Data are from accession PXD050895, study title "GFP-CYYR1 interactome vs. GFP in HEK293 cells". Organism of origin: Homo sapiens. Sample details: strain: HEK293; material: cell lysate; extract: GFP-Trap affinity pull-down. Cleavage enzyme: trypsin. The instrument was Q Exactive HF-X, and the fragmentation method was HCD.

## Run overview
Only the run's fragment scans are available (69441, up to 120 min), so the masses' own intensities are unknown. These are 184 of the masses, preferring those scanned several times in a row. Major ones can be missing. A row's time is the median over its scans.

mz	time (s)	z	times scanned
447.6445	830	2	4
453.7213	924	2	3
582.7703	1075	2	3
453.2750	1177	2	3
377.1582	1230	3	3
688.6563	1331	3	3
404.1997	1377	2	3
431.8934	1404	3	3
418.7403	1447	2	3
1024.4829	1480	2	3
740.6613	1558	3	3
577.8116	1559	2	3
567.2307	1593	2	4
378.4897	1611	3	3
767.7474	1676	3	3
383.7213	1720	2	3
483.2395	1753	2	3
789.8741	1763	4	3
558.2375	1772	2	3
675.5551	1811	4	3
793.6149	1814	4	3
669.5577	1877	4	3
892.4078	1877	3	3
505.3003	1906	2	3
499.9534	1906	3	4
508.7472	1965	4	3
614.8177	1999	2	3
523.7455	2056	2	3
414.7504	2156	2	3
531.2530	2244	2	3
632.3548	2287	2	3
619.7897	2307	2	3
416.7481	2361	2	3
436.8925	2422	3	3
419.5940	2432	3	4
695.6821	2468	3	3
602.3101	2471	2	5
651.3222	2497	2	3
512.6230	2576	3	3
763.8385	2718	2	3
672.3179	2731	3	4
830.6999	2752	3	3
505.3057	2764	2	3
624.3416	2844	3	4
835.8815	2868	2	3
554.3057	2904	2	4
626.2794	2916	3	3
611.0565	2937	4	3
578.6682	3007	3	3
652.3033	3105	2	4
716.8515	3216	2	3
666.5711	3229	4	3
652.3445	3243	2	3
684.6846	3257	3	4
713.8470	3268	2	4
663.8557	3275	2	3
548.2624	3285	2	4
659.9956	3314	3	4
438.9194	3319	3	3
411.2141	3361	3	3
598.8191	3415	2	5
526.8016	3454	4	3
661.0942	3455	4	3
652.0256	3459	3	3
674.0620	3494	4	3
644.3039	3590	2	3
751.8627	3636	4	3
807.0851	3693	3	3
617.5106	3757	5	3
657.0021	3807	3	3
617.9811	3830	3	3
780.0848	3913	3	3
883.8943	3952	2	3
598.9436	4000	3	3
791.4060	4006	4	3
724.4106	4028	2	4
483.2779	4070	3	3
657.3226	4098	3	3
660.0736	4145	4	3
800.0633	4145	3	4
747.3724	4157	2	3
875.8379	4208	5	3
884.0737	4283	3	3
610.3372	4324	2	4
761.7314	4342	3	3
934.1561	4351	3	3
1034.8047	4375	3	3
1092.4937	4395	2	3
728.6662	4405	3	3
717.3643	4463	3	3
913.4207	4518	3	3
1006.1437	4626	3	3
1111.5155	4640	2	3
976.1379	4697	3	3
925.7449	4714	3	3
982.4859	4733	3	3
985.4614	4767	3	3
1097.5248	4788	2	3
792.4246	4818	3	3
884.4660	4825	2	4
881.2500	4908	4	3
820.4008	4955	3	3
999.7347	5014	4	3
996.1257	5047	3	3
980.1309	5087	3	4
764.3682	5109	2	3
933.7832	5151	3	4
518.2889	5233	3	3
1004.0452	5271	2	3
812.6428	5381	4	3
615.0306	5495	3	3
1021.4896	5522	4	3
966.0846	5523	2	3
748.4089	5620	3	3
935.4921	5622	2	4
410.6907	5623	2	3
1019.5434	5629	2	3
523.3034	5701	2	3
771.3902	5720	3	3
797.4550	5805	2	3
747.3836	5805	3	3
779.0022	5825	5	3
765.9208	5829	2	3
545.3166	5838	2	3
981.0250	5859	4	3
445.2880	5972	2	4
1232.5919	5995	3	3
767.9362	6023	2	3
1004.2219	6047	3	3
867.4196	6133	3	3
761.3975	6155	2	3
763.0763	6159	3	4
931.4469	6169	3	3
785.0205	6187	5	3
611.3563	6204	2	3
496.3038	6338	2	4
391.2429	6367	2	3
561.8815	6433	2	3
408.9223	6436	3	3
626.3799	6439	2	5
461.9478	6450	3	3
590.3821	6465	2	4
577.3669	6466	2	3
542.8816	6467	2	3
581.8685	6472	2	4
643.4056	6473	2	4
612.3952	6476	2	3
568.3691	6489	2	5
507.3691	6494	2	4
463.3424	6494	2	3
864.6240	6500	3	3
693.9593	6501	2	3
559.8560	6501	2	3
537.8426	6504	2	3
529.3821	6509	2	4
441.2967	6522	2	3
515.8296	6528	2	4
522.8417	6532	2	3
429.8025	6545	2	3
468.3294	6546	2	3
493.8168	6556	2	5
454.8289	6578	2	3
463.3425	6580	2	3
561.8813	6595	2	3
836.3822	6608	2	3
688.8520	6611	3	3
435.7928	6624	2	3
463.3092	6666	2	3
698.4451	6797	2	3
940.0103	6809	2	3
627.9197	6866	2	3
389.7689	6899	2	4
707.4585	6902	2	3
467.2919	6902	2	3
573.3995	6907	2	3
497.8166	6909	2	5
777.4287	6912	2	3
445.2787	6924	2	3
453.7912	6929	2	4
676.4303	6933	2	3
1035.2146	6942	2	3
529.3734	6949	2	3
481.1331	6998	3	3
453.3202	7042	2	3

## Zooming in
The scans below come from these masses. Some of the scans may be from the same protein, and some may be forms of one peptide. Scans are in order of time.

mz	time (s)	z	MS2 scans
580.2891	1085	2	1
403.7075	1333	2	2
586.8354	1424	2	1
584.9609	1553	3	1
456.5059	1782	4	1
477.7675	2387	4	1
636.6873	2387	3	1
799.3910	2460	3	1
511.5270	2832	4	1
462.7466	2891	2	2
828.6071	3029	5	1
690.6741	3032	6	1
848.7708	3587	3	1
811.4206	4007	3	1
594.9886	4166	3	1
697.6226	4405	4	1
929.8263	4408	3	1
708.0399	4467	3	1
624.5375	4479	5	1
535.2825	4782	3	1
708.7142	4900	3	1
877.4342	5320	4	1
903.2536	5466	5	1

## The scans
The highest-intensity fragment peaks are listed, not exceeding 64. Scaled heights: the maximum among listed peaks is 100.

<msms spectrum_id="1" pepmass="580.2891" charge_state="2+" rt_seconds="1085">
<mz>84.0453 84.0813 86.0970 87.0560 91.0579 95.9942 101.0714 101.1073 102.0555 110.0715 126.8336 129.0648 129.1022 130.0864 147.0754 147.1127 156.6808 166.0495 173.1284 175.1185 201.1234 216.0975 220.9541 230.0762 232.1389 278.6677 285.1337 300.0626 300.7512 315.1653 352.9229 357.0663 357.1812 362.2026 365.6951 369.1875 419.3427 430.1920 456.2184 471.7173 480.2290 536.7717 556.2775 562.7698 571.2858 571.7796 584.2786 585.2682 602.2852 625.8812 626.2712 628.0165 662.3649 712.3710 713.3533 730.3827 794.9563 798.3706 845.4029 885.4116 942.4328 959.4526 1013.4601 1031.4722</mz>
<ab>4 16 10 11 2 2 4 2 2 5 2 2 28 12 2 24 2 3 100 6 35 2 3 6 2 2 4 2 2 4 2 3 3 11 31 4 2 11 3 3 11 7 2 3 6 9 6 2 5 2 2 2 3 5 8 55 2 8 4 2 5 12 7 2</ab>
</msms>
Putative IDs:
#1 SLNDPRDSQK 99%
Annotation:
173.1284 → a2
730.3827 → y6
201.1234 → b2
365.6951 → y6++
129.1022 → y1-H2O
147.1127 → y1
84.0813 → Imm-K-NH3
959.4526 → y8
130.0864 → y1-NH3
87.0560 → Imm-N
480.2290 → y8++
362.2026 → y3
430.1920 → b4
86.0970 → Imm-L/I
571.7796 → p-NH3++
798.3706 → b7
713.3533 → y6-NH3
536.7717 → y9++
1013.4601 → b9
230.0762 → internal ND
584.2786 → internal PRDSQ
571.2858 → p-H2O++
712.3710 → y6-H2O
942.4328 → y8-NH3
101.0714 → Imm-Q
315.1653 → b3
845.4029 → y7
369.1875 → internal DPR
84.0453 → Imm-Q-NH3
471.7173 → y8-NH3++
357.1812 → y6-NH3++
456.2184 → internal PRDS
885.4116 → b8
101.1073 → Imm-K
216.0975 → internal SQ

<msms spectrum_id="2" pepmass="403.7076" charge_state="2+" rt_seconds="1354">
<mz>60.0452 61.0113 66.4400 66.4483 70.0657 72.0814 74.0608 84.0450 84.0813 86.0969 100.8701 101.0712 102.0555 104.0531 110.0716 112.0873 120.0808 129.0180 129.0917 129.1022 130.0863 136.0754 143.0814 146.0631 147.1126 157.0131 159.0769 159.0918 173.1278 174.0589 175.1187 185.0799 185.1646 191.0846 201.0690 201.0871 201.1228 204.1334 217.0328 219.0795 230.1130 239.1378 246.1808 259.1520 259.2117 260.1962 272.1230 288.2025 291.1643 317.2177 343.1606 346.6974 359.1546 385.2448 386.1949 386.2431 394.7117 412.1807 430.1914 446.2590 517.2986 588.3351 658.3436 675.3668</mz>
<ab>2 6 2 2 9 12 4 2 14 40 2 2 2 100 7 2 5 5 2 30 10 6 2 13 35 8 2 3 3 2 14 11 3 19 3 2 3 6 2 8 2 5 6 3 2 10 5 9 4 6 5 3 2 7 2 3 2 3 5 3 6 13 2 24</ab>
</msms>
Putative IDs:
#1 MSAAEAVK 99%
Annotation:
104.0531 → Imm-M
147.1126 → y1
129.1022 → y1-H2O
675.3668 → y7
191.0846 → a2
84.0813 → Imm-K-NH3
588.3351 → y6
72.0814 → Imm-V
130.0863 → y1-NH3
219.0795 → b2
517.2986 → y5
317.2177 → y3
246.1808 → y2
343.1606 → internal AAEA
272.1230 → internal AAE
259.1520 → y5++
446.2590 → y4
201.0690 → b2-H2O
143.0814 → internal AA
84.0450 → Imm-E-H2O
102.0555 → Imm-E
60.0452 → Imm-S
359.1546 → internal SAAE
201.0871 → internal AE
159.0769 → internal SA
230.1130 → internal SAA
658.3436 → y7-NH3

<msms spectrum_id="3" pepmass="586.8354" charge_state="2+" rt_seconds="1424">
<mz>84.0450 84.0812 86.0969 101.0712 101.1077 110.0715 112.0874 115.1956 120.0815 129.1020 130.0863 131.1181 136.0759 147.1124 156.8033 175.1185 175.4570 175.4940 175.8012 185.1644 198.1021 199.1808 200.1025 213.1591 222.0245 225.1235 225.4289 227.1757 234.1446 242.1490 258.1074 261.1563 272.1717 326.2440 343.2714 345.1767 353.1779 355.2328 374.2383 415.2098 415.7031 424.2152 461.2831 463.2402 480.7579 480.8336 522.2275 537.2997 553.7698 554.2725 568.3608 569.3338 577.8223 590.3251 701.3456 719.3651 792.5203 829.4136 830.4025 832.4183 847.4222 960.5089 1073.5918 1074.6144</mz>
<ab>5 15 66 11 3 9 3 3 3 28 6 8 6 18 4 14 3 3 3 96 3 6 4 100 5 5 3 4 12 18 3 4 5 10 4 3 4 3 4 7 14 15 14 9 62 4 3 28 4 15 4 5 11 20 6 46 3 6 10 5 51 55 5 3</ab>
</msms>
Putative IDs:
#1 VLLQEEGTRK 99%
Annotation:
213.1591 → b2
185.1644 → a2
86.0969 → Imm-L/I
480.7579 → y8++
960.5089 → y8
847.4222 → y7
719.3651 → y6
537.2997 → y9++
129.1020 → y1-H2O
590.3251 → y5
242.1490 → internal LQ
147.1124 → y1
84.0812 → Imm-K-NH3
424.2152 → y7++
461.2831 → y4
415.7031 → y7-NH3++
101.0712 → Imm-Q
326.2440 → b3
830.4025 → y7-NH3
415.2098 → y7-H2O++
199.1808 → internal LL-CO
829.4136 → y7-H2O
130.0863 → y1-NH3
84.0450 → Imm-E-H2O
1073.5918 → y9
227.1757 → internal LL
355.2328 → internal LLQ
101.1077 → Imm-K
112.0874 → Imm-R-NH3
258.1074 → internal QE

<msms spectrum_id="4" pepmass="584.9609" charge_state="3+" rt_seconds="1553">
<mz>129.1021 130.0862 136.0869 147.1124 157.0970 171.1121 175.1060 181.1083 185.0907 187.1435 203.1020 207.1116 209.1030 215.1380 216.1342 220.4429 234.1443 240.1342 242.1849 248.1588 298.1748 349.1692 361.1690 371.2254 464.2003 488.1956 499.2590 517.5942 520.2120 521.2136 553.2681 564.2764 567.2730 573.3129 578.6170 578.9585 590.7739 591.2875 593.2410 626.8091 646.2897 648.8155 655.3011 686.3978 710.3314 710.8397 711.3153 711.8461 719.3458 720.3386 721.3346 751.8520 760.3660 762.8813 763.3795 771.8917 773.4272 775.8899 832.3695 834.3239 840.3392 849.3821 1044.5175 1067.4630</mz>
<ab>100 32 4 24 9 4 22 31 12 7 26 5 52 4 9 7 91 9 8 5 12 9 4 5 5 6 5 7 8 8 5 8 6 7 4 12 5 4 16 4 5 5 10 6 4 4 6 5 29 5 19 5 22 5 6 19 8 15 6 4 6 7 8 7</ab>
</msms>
Putative IDs:
#1 TTIKEISMQKEDDSK 99%
Annotation:
129.1021 → y1-H2O
234.1443 → y2
130.0862 → y1-NH3
719.3458 → y12++
203.1020 → b2
147.1124 → y1
175.1060 → a2
760.3660 → b13++
721.3346 → y6
593.2410 → y5
775.8899 → y13++
185.0907 → b2-H2O
298.1748 → b3-H2O
578.9585 → p-H2O+++
655.3011 → y11++
216.1342 → y2-H2O
349.1692 → y3
773.4272 → b7
242.1849 → internal IK
849.3821 → y7
517.5942 → y13+++
1067.4630 → y9
573.3129 → b5
187.1435 → internal TI-CO
488.1956 → internal KEDD
832.3695 → y7-NH3
686.3978 → b6
464.2003 → y4
590.7739 → y10++
371.2254 → internal IKE
646.2897 → y11-H2O++
751.8520 → b13-NH3++
361.1690 → y6++
215.1380 → internal TI
710.8397 → y12-NH3++
710.3314 → y12-H2O++

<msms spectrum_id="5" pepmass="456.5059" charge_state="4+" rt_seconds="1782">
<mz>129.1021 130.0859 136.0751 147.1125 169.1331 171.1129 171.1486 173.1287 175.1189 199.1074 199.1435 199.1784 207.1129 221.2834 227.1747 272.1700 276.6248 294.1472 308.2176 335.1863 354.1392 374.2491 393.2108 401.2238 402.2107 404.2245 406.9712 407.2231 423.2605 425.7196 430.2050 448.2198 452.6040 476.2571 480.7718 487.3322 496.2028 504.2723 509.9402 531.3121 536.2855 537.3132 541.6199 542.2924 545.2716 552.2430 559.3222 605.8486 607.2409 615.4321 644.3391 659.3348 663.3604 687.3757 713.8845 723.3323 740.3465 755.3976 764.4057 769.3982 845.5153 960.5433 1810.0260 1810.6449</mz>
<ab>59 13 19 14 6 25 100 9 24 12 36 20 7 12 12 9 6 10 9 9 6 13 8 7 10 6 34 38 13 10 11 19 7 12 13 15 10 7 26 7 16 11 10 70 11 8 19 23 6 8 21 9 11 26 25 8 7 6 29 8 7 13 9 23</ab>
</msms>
Putative IDs:
#1 VVPTTDHIDTEKLKAR 99%
Annotation:
171.1486 → a2
542.2924 → y14+++
407.2231 → y14++++ 13C
199.1435 → b2
406.9712 → y14++++
764.4057 → y13++
509.9402 → y13+++
171.1129 → internal PT-CO
713.8845 → y12++
175.1189 → y1
605.8486 → y10++
487.3322 → y4
480.7718 → y8++
960.5433 → y8
374.2491 → y3
423.2605 → y7++
476.2571 → y12+++
199.1074 → internal PT
537.3132 → y9++
663.3604 → y11++
308.2176 → y5++
615.4321 → y5
552.2430 → internal PTTDH
845.5153 → y7
755.3976 → y13-H2O++
354.1392 → internal TDH
Apparently also in the isolation window: KFGDPVVQSDM[Oxidation]K/3 at m/z 456.23, with y1 147.1125, y2 294.1472, b4 448.2198, y4 496.2028, b5 545.2716, b6 644.3391, y6 723.3323

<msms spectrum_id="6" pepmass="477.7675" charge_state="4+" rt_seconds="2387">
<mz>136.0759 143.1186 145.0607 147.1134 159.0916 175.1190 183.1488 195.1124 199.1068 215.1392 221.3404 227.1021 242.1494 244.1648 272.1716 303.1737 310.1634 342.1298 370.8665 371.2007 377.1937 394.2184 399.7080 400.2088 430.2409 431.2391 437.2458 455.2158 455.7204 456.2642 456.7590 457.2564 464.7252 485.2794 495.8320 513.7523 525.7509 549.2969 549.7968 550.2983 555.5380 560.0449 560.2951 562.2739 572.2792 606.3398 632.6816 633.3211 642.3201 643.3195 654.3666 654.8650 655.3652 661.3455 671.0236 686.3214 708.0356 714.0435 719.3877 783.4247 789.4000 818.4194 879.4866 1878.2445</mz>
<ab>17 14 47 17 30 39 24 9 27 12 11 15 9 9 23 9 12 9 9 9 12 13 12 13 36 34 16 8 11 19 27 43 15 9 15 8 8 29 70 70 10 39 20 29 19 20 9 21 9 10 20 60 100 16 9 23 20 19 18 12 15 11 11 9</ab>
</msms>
Putative IDs:
#1 KQHLEIELKQVMQQR 90%
Annotation:
175.1190 → y1
431.2391 → y3
562.2739 → y4
661.3455 → y5
789.4000 → y6
394.2184 → b3
377.1937 → b3-NH3
310.1634 → b5-NH3++
303.1737 → y2

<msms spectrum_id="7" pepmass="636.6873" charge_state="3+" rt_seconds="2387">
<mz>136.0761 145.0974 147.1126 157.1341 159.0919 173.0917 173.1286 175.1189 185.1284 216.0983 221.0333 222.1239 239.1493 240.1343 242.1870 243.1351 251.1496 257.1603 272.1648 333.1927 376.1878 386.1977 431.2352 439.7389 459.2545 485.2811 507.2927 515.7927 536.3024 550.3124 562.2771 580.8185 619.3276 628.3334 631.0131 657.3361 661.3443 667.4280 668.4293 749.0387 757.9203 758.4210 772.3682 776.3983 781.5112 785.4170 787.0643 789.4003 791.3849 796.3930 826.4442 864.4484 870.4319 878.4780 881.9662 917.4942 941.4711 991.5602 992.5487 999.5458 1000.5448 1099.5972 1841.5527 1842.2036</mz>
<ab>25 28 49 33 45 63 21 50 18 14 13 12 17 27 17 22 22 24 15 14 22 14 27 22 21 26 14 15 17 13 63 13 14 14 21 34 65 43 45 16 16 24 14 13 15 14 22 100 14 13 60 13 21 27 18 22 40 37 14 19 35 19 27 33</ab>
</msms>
Same neutral mass as scan 6, at another charge and at about the same time. The peaks in common include scan 6's y1, y3, y4, y5 and y6.
Putative IDs:
#1 KQHLEIELKQVMQQR 99%
Annotation:
789.4003 → y6
661.3443 → y5
562.2771 → y4
826.4442 → y13++
175.1189 → y1
991.5602 → b8
240.1343 → b2-NH3
878.4780 → b7
431.2352 → y3
758.4210 → y12++ 13C
257.1603 → b2
917.4942 → y7
251.1496 → internal HL
243.1351 → internal LE
439.7389 → b7++
459.2545 → y7++
631.0131 → p-NH3+++
881.9662 → y14-NH3++
242.1870 → internal LK
239.1493 → b2-H2O
757.9203 → y12++
515.7927 → y8++
628.3334 → y10-NH3++
619.3276 → b5-NH3
772.3682 → y6-NH3

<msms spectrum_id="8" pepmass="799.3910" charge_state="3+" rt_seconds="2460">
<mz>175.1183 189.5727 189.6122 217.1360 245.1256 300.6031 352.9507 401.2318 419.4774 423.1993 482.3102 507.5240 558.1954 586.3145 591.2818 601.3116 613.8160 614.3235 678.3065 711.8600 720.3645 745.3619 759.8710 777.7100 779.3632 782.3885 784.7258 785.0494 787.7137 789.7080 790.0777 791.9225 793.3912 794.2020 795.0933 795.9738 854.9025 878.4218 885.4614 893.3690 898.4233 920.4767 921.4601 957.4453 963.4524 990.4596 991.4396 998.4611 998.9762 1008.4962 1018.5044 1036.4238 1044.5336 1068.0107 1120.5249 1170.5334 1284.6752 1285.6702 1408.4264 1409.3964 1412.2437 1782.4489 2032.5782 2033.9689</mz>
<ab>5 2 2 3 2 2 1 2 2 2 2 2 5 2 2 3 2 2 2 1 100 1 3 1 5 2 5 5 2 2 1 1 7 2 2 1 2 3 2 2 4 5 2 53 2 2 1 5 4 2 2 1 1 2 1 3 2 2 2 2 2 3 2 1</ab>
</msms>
Putative IDs:
#1 MIRAESGPDLRYEVTSGGGGTSR 99%
Annotation:
720.3645 → y14++
957.4453 → b9
793.3912 → p-H2O+++
175.1183 → y1
779.3632 → y9
998.4611 → y20++
898.4233 → y18++
601.3116 → b5
1170.5334 → y12
878.4218 → y10
759.8710 → b13++
217.1360 → a2
614.3235 → b11++ 13C
591.2818 → y7
613.8160 → b11++
854.9025 → y17++
245.1256 → y2-NH3
1068.0107 → b21++
401.2318 → b3
1008.4962 → b20-H2O++
678.3065 → y8
990.4596 → y11-NH3
711.8600 → y14-NH3++
745.3619 → b7
2033.9689 → b20

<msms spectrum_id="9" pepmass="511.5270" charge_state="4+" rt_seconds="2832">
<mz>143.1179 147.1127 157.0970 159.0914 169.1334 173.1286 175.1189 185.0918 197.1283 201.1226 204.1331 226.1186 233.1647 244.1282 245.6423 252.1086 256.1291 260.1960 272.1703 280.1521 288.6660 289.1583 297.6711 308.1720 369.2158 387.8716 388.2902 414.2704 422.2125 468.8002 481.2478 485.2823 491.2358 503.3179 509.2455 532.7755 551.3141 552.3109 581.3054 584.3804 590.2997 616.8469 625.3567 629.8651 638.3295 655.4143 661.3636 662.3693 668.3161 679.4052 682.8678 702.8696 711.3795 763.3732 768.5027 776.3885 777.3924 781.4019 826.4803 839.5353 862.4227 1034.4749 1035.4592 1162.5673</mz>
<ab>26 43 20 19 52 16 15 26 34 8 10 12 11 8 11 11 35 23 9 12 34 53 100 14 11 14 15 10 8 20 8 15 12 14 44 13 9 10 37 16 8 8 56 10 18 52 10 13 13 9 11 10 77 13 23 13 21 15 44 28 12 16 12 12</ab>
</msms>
Putative IDs:
#1 GIHNSIGDYRWQLDKIK 90%
Annotation:
711.3795 → y11++
625.3567 → y9++
509.2455 → b5
147.1127 → y1
143.1179 → a2
260.1960 → y2
159.0914 → Imm-W
388.2902 → y3
308.1720 → b3
503.3179 → y4
491.2358 → b5-H2O
682.8678 → y10++
702.8696 → y11-NH3++
616.8469 → y9-NH3++
422.2125 → b4
481.2478 → a5

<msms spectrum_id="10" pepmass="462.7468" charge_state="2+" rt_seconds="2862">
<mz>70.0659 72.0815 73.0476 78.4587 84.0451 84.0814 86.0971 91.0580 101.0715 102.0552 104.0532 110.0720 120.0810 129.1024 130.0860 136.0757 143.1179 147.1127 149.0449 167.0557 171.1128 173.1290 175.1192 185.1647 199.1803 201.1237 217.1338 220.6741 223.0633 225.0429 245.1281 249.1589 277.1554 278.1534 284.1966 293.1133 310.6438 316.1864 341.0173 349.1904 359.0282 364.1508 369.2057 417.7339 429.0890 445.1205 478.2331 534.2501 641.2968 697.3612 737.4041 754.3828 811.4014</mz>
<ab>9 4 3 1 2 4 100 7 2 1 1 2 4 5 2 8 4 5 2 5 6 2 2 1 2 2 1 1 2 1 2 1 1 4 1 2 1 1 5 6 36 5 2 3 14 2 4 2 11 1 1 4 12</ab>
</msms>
Putative IDs:
#1 LGIYEAMK 99%
Annotation:
86.0971 → Imm-L/I
811.4014 → y7
641.2968 → y5
136.0757 → Imm-Y
171.1128 → b2
349.1904 → y3
129.1024 → y1-H2O
147.1127 → y1
364.1508 → internal YEA
84.0814 → Imm-K-NH3
143.1179 → a2
754.3828 → y6
478.2331 → y4
278.1534 → y2
293.1133 → internal YE
130.0860 → y1-NH3
84.0451 → Imm-E-H2O
249.1589 → internal IY-CO
104.0532 → Imm-M
284.1966 → b3
277.1554 → internal IY
102.0552 → Imm-E

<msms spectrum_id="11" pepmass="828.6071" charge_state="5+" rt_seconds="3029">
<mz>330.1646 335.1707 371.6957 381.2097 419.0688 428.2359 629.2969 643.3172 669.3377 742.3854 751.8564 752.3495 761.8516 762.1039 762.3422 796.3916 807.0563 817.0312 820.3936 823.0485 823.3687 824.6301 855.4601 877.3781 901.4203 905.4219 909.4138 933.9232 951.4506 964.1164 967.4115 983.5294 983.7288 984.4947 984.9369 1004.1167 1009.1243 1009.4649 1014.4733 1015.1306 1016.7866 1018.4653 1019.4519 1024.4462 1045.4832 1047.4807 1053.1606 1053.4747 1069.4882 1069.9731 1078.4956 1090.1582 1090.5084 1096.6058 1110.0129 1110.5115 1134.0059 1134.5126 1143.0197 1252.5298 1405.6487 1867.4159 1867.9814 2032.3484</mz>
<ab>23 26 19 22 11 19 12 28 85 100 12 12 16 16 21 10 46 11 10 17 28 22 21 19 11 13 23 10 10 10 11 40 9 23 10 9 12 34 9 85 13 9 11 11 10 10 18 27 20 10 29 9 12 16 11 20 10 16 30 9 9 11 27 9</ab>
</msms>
Putative IDs:
#1 HYQTLVIQLPGYPQHQTVTTTEITHHGTCQDVNHNK 60%
Annotation:
742.3854 → b6
1015.1306 → y27+++
983.5294 → b8
1009.4649 → y18-H2O++
643.3172 → b5
909.4138 → y24+++
855.4601 → b7
1110.5115 → y20-NH3++ 13C
371.6957 → b6++
428.2359 → b7++
1096.6058 → b9
1110.0129 → y20-NH3++
1018.4653 → y18++
1252.5298 → y11

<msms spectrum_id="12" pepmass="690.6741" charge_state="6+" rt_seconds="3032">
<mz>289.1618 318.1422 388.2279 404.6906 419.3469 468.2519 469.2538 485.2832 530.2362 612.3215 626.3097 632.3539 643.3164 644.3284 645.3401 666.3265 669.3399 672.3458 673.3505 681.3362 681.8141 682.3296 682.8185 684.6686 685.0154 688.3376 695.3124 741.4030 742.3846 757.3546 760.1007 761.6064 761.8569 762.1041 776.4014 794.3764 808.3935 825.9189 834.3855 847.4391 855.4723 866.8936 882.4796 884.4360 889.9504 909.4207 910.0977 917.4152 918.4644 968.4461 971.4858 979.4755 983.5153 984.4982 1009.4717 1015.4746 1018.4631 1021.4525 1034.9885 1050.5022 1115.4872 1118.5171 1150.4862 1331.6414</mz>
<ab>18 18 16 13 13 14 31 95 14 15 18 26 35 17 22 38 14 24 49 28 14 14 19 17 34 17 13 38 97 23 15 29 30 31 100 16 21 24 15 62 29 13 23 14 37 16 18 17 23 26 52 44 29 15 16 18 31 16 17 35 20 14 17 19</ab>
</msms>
Putative IDs:
#1 HYQTLVIQLPGYPQHQTVTTTEITHHGTCQDVNHNK 90%
Annotation:
742.3846 → b6
643.3164 → b5
1018.4631 → y18++
855.4723 → b7
983.5153 → b8
1115.4872 → y10
1331.6414 → b35+++
318.1422 → internal PGY
917.4152 → y16++
909.4207 → y24+++
1009.4717 → y18-H2O++
834.3855 → y22+++
530.2362 → b4
1118.5171 → y20++
866.8936 → y15++
695.3124 → y12++
Apparently also in the isolation window: GMAAAGNYAWVNR/2 at m/z 690.83, with y2 289.1618, y3 388.2279, y5 645.3401, y8 979.4755, y9 1050.5022

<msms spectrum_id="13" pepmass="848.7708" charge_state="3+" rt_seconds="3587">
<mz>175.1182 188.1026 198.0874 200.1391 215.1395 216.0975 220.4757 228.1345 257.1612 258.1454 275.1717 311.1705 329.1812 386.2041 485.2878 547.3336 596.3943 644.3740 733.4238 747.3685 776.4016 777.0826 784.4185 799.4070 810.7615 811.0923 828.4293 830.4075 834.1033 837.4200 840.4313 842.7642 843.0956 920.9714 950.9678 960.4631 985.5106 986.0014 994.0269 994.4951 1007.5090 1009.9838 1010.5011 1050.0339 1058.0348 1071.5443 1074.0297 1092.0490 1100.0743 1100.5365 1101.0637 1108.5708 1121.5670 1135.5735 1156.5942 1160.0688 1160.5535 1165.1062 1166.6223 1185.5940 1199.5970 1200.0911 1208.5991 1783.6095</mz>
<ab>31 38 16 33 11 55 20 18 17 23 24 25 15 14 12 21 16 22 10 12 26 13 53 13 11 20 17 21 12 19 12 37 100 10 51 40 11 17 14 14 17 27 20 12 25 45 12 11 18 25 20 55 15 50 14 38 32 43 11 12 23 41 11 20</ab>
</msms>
Putative IDs:
#1 NTLTQTTENLRRVEEDIQQQK 99%
Annotation:
843.0956 → p-NH3+++
216.0975 → b2
1108.5708 → y18++
950.9678 → b16++
1135.5735 → b19++
1071.5443 → b18++
1165.1062 → y19++
1200.0911 → b20++ 13C
188.1026 → a2
842.7642 → p-H2O+++
200.1391 → internal NL-CO
1058.0348 → y17++
311.1705 → b3-H2O
275.1717 → y2
1199.5970 → b20++
258.1454 → y2-NH3
644.3740 → y5
811.0923 → y20+++ 13C
228.1345 → internal NL
257.1612 → y2-H2O
1007.5090 → b17++
828.4293 → y13++
198.0874 → b2-H2O
329.1812 → b3
386.2041 → y3-NH3
1156.5942 → y19-NH3++
994.0269 → y16++
810.7615 → y20+++
985.5106 → y16-NH3++
215.1395 → internal TL

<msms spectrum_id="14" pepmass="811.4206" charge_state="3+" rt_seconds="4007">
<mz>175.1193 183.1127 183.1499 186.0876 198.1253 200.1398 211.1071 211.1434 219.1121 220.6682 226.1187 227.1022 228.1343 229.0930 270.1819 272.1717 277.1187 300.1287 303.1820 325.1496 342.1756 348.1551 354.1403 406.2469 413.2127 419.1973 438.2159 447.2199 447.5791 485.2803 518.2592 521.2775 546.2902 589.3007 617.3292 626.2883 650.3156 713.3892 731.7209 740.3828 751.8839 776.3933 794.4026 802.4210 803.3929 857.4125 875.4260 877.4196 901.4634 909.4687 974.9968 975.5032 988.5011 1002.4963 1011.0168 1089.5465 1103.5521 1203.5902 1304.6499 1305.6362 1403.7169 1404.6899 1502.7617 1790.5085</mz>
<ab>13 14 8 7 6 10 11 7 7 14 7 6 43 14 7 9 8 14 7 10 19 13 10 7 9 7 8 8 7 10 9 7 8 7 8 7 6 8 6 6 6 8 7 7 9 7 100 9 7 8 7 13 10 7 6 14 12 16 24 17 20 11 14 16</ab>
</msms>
Putative IDs:
#1 INNAAFEAVVVTNTIPQEDKMK 99%
Annotation:
875.4260 → y7
228.1343 → b2
1304.6499 → y11
1403.7169 → y12
342.1756 → b3
1203.5902 → y10
229.0930 → internal NN
300.1287 → internal NNA
1089.5465 → y9
1502.7617 → y13
348.1551 → internal AFE
975.5032 → y17++ 13C
211.1071 → b2-NH3
200.1398 → a2
988.5011 → y8
325.1496 → b3-NH3
413.2127 → b4
447.2199 → internal FEAV
438.2159 → y7++
277.1187 → internal FE
183.1499 → internal IP-CO
186.0876 → internal NA
406.2469 → y3
857.4125 → y7-H2O
974.9968 → y17++
270.1819 → internal AVV
226.1187 → internal PQ
521.2775 → y4
211.1434 → internal IP
219.1121 → internal AF
901.4634 → y16++
751.8839 → y13++
650.3156 → y5

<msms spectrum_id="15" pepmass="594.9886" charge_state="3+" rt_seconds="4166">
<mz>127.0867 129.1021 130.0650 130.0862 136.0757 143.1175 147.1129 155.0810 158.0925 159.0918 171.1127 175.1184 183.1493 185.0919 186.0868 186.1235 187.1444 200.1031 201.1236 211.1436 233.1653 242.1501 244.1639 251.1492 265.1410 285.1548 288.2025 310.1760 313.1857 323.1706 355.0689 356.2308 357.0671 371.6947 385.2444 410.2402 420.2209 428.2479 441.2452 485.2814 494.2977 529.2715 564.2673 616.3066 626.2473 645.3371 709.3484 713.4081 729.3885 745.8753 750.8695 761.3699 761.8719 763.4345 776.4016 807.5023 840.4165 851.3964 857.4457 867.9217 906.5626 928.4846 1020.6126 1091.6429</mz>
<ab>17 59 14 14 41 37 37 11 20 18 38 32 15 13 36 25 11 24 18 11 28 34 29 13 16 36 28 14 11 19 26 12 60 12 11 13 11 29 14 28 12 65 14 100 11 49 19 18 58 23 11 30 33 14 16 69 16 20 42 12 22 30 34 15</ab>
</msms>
Putative IDs:
#1 IQAQFGPLAQLSPQER 99%
Annotation:
616.3066 → y5
529.2715 → y4
729.3885 → y6
645.3371 → b6
857.4457 → y7
242.1501 → b2
175.1184 → y1
928.4846 → y8
158.0925 → y1-NH3
840.4165 → y7-NH3
265.1410 → y4++
441.2452 → b4
410.2402 → internal PLAQ
420.2209 → y7-H2O++
313.1857 → b3
Apparently also in the isolation window: VANVSLLALYK/2 at m/z 595.86, with y1 147.1129, b2 171.1127, b3 285.1548, y2 310.1760, y4 494.2977, y7 807.5023, y8 906.5626, y9 1020.6126, y10 1091.6429

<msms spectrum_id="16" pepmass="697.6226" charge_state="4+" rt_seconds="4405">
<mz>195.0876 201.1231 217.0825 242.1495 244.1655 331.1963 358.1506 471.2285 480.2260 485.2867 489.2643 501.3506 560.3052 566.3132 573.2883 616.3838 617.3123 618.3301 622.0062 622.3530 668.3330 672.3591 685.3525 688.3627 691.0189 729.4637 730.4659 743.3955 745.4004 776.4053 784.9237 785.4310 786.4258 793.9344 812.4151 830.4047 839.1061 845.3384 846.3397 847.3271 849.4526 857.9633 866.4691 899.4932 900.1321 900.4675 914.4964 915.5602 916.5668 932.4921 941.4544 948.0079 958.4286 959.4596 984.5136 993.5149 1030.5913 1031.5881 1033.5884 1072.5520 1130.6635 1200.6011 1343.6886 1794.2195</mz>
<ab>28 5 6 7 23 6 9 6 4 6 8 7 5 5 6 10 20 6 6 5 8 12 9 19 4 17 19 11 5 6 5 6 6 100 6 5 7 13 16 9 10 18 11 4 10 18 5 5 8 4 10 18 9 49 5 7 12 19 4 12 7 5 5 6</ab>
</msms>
Putative IDs:
#1 KSVEEVASEIQPFLRGAGSIAGASASPK with an M+1 precursor 90%
Annotation:
793.9344 → y17++
959.4596 → b9
244.1655 → y2
688.3627 → y8
857.9633 → y18++
1072.5520 → b10
672.3591 → b6
743.3955 → b7
941.4544 → b9-H2O
849.4526 → y18-NH3++
489.2643 → y5
993.5149 → b19++
242.1495 → internal IQ
331.1963 → y3
471.2285 → b9-H2O++
785.4310 → y17-NH3++
812.4151 → b8-H2O
217.0825 → internal SE
573.2883 → b5
784.9237 → y17-H2O++
745.4004 → y16++
560.3052 → y6
201.1231 → internal SI
914.4964 → y19++
984.5136 → b19-H2O++
1200.6011 → b11

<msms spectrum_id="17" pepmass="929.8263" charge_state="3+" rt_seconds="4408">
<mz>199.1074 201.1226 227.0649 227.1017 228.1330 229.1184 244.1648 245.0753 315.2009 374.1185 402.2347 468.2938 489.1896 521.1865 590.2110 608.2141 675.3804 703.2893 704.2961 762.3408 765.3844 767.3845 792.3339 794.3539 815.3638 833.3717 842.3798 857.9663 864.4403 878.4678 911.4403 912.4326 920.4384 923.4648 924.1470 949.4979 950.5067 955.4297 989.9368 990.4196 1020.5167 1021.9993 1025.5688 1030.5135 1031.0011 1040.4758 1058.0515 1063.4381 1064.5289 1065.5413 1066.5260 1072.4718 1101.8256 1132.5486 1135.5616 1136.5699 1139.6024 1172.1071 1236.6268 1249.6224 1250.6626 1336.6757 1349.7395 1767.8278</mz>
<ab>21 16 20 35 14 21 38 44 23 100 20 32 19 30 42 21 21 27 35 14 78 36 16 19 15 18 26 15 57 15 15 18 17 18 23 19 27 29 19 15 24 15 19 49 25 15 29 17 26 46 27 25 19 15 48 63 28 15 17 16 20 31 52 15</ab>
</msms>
Putative IDs:
#1 KSVEEVASEIQPFLRGAGSIAGASASPK with an M+1 precursor 45%
Annotation:
244.1648 → y2
1058.0515 → y22++
315.2009 → b3
199.1074 → b2-NH3
402.2347 → y4
1236.6268 → y25++
1172.1071 → y24++
857.9663 → y18++

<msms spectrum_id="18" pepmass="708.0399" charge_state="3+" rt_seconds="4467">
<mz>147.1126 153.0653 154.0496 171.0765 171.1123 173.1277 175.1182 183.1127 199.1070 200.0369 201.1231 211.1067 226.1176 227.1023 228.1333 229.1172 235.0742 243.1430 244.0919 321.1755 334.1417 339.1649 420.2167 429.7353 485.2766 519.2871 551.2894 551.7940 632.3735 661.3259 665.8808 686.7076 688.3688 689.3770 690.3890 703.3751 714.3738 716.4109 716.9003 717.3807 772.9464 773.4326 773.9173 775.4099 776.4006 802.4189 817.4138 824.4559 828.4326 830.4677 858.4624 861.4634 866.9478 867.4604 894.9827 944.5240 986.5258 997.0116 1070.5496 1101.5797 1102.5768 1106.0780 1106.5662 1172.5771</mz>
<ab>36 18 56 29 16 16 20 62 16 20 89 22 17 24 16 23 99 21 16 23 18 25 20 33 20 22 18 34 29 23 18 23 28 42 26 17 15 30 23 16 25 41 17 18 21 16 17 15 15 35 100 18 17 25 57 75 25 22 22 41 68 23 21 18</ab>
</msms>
Putative IDs:
#1 SM[Oxidation]VEDITGLRLLEAASVSSK 90%
Annotation:
235.0742 → b2
944.5240 → y18++
894.9827 → y17++
147.1126 → y1
830.4677 → y16++
716.4109 → y14++
171.0765 → b2-CH4SO
772.9464 → y15++
686.7076 → p-CH4SO+++
321.1755 → y3
665.8808 → y13++
334.1417 → b3

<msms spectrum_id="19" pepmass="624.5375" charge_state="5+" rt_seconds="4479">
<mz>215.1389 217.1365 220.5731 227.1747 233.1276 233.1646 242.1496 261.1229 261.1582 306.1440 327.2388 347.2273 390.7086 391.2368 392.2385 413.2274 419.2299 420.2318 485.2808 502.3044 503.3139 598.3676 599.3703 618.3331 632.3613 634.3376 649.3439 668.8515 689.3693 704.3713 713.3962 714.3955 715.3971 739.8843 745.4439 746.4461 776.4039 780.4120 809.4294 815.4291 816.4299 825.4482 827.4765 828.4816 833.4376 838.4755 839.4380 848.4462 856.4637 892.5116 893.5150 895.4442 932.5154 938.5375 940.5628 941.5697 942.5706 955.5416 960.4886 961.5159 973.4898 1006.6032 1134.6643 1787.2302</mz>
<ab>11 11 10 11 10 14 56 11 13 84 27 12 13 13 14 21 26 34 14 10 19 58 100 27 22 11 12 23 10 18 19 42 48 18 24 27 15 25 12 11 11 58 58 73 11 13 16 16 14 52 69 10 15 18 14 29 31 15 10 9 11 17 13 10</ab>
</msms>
Putative IDs:
#1 KLISPESTVMLLEAQAATGGIIDPHRNEK 90%
Annotation:
828.4816 → a8
420.2318 → b8-NH3++
618.3331 → y11++
780.4120 → y6
668.8515 → y12++
938.5375 → b9-NH3
739.8843 → y14++
704.3713 → y13++
839.4380 → y16++
955.5416 → b9
856.4637 → b8
838.4755 → b8-H2O
390.7086 → y6++
960.4886 → y18++
895.4442 → y7

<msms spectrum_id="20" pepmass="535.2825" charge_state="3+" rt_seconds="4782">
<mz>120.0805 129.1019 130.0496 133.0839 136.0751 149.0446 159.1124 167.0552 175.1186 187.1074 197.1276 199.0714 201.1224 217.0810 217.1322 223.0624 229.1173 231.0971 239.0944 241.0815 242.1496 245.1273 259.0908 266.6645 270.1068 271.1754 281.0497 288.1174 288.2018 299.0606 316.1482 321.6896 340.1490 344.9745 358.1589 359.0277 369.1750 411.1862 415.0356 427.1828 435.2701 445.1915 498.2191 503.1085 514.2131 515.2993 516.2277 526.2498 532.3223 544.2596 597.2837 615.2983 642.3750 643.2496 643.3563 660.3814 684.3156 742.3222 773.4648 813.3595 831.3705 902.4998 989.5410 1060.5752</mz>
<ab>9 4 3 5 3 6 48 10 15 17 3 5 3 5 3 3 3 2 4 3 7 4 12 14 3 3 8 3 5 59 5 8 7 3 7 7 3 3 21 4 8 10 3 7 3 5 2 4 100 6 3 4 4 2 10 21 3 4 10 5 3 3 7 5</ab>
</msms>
Putative IDs:
#1 SVEEVASEIQPFLR 99%
Annotation:
532.3223 → y4
159.1124 → a2
660.3814 → y5
187.1074 → b2
175.1186 → y1
266.6645 → y4++
259.0908 → internal EE
445.1915 → b4
773.4648 → y6
643.3563 → y5-NH3
120.0805 → Imm-F
435.2701 → y3
340.1490 → internal VEE-H2O
358.1589 → internal VEE
242.1496 → internal IQ
989.5410 → y8
544.2596 → b5
316.1482 → b3
288.2018 → y2
199.0714 → internal SE-H2O
1060.5752 → y9
515.2993 → y4-NH3
813.3595 → b8-H2O
217.0810 → internal SE
526.2498 → b5-H2O
615.2983 → b6
427.1828 → b4-H2O
245.1273 → internal PF
902.4998 → y7
241.0815 → internal EE-H2O
288.1174 → internal ASE
597.2837 → b6-H2O
229.1173 → internal VE
271.1754 → y2-NH3
831.3705 → b8
270.1068 → internal ASE-H2O
217.1322 → internal PF-CO
684.3156 → b7-H2O
201.1224 → internal VE-CO
231.0971 → internal EE-CO

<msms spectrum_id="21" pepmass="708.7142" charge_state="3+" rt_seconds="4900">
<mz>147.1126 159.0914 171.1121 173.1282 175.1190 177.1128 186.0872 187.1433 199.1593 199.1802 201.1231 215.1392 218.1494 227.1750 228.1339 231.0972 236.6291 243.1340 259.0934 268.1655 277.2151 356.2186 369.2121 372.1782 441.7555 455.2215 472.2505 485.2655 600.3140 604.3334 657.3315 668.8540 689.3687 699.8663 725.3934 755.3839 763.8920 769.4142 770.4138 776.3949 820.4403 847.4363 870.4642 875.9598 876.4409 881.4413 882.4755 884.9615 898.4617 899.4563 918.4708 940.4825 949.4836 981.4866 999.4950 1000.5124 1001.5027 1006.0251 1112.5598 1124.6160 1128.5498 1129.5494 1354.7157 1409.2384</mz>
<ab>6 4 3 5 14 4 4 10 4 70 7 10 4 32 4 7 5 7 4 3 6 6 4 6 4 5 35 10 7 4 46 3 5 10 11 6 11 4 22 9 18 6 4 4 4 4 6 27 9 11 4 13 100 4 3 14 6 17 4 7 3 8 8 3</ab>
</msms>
Putative IDs:
#1 LLEELQRLETELGQPAER 99%
Annotation:
949.4836 → y16++
199.1802 → a2
657.3315 → y6
472.2505 → y4
227.1750 → b2
884.9615 → y15++
770.4138 → y7
820.4403 → y14++
1006.0251 → y17++
175.1190 → y1
1000.5124 → y9
940.4825 → y16-H2O++
725.3934 → b12-H2O++
763.8920 → y13++
899.4563 → y8
215.1392 → internal LE-CO
699.8663 → y12++
1354.7157 → b11
1129.5494 → y10
243.1340 → internal LE
231.0972 → internal ET
600.3140 → y5
356.2186 → b3
372.1782 → internal LEE
755.3839 → y13-NH3++
236.6291 → y4++
455.2215 → y4-NH3
876.4409 → y15-NH3++
186.0872 → internal GQ
604.3334 → b10-H2O++
875.9598 → y15-H2O++
881.4413 → y8-H2O
259.0934 → internal EE
441.7555 → b7++
171.1121 → internal LG
668.8540 → b11-H2O++

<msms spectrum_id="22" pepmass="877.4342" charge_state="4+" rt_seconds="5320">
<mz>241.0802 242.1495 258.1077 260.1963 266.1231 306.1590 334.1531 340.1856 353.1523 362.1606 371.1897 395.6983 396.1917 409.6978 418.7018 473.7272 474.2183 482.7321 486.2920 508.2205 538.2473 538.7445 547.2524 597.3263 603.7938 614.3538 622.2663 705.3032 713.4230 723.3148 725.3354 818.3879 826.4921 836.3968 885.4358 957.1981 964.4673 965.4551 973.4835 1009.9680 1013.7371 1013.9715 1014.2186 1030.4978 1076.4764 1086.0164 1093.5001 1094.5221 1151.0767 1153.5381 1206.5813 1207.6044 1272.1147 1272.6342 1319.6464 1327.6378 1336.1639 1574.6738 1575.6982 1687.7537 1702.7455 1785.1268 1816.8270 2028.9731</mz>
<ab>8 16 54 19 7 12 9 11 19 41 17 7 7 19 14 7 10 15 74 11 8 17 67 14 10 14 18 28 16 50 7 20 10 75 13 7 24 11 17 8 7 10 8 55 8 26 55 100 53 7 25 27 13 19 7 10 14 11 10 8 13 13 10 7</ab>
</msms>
Putative IDs:
#1 HQNQNTIQELLQNCSD[Dehydrated]CLM[Oxidation]RAELIVQPELK 30%
#2 HQNQNTIQELLQNCSDCLM[Oxidation]RAE[Dehydrated]LIVQPELK 30%
#3 HQNQNTIQELLQNCS[Dehydrated]DCLM[Oxidation]RAELIVQPELK 25%
Positional isomers that this scan does not fully resolve.
Annotation for the first candidate:
1094.5221 → y19++
836.3968 → b7
486.2920 → y4
547.2524 → b9++
1093.5001 → b9
1030.4978 → y18++
258.1077 → internal QE
1151.0767 → y20++
723.3148 → b6
362.1606 → b6++
705.3032 → b6-H2O
1207.6044 → y21++
1086.0164 → y19-NH3++
1206.5813 → b10
964.4673 → b8
818.3879 → b7-H2O
260.1963 → y2
353.1523 → b6-H2O++
409.6978 → b7-H2O++
622.2663 → b5
973.4835 → y17++
371.1897 → internal IQE
538.7445 → b9-NH3++
713.4230 → y6
242.1495 → internal IQ
482.7321 → b8++
418.7018 → b7++
597.3263 → y5-NH3
1336.1639 → y23++
614.3538 → y5
1272.1147 → y22++
508.2205 → b4
340.1856 → internal PEL
474.2183 → b8-NH3++
1327.6378 → y23-NH3++
826.4921 → y7
603.7938 → b10++
1076.4764 → b9-NH3
538.2473 → b9-H2O++
1319.6464 → b11
266.1231 → b2
473.7272 → b8-H2O++

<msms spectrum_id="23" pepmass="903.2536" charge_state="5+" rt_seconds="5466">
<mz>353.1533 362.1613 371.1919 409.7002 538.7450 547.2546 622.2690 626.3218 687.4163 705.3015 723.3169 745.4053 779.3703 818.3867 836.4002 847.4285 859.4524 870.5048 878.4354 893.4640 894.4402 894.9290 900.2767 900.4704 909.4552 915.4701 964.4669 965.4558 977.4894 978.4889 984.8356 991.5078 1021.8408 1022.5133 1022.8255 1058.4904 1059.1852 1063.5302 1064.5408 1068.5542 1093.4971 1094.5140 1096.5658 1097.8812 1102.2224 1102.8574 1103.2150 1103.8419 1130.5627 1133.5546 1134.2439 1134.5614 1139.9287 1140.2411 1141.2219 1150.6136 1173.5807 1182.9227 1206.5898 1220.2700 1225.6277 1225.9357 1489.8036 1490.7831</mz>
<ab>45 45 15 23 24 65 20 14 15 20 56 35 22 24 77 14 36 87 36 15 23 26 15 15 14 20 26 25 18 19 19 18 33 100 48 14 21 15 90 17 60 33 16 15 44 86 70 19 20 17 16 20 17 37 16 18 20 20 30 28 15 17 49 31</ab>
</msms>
Putative IDs:
#1 HQNQNTIQELLQNCSDCLMRAELIVQPELKYGDGIQLTR 90%
Annotation:
1022.5133 → y9
836.4002 → b7
547.2546 → b9++
1093.4971 → b9
723.3169 → b6
1489.8036 → y13
362.1613 → b6++
353.1533 → b6-H2O++
859.4524 → y8
745.4053 → y13++
1206.5898 → b10
964.4669 → b8
538.7450 → b9-NH3++
818.3867 → b7-H2O
409.7002 → b7-H2O++
705.3015 → b6-H2O
622.2690 → b5
1150.6136 → y10
371.1919 → internal IQE
687.4163 → y6

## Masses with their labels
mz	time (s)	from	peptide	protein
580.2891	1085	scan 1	SLNDPRDSQK	DSP
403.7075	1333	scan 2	MSAAEAVK	DSP
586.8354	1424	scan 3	VLLQEEGTRK	DSP
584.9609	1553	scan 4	TTIKEISMQKEDDSK	DSP
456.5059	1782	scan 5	VVPTTDHIDTEKLKAR	TIPRL
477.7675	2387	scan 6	KQHLEIELKQVMQQR	DSP
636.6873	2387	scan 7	KQHLEIELKQVMQQR	DSP
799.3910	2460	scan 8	MIRAESGPDLRYEVTSGGGGTSR	DSP
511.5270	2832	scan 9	GIHNSIGDYRWQLDKIK	DSP
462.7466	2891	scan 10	LGIYEAMK	DSP
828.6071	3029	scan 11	HYQTLVIQLPGYPQHQTVTTTEITHHGTCQDVNHNK (uncertain)	DSP, if the peptide is right
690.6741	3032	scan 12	HYQTLVIQLPGYPQHQTVTTTEITHHGTCQDVNHNK	DSP
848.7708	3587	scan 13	NTLTQTTENLRRVEEDIQQQK	DSP
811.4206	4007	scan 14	INNAAFEAVVVTNTIPQEDKMK	PRPS2
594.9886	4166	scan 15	IQAQFGPLAQLSPQER	STAT5B
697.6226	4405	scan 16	KSVEEVASEIQPFLRGAGSIAGASASPK with an M+1 precursor	DSP
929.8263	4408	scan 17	KSVEEVASEIQPFLRGAGSIAGASASPK with an M+1 precursor (only a guess)	DSP, if the peptide is right
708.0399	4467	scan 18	SM[Oxidation]VEDITGLRLLEAASVSSK	DSP
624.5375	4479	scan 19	KLISPESTVMLLEAQAATGGIIDPHRNEK	DSP
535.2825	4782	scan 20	SVEEVASEIQPFLR	DSP
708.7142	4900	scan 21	LLEELQRLETELGQPAER	SBF1
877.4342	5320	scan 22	HQNQNTIQELLQNCSD[Dehydrated]CLM[Oxidation]RAELIVQPELK (site uncertain)	DSP
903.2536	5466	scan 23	HQNQNTIQELLQNCSDCLMRAELIVQPELKYGDGIQLTR	DSP

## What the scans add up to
- Scans 1, 2, 3, 4, 6, 7, 8, 9, 10, 12, 13, 16, 18, 19, 20, 22 and 23: 16 peptides of Desmoplakin (DSP, P15924). These scans cover residues 17-39, 65-103, 223-239, 618-653, 1176-1185, 1219-1233, 1288-1302, 1414-1434, 1999-2026, 2038-2066, 2161-2170, 2272-2279, 2707-2714 and 2792-2811 of its 2871 residues. Scans 11 and 17 may belong here too.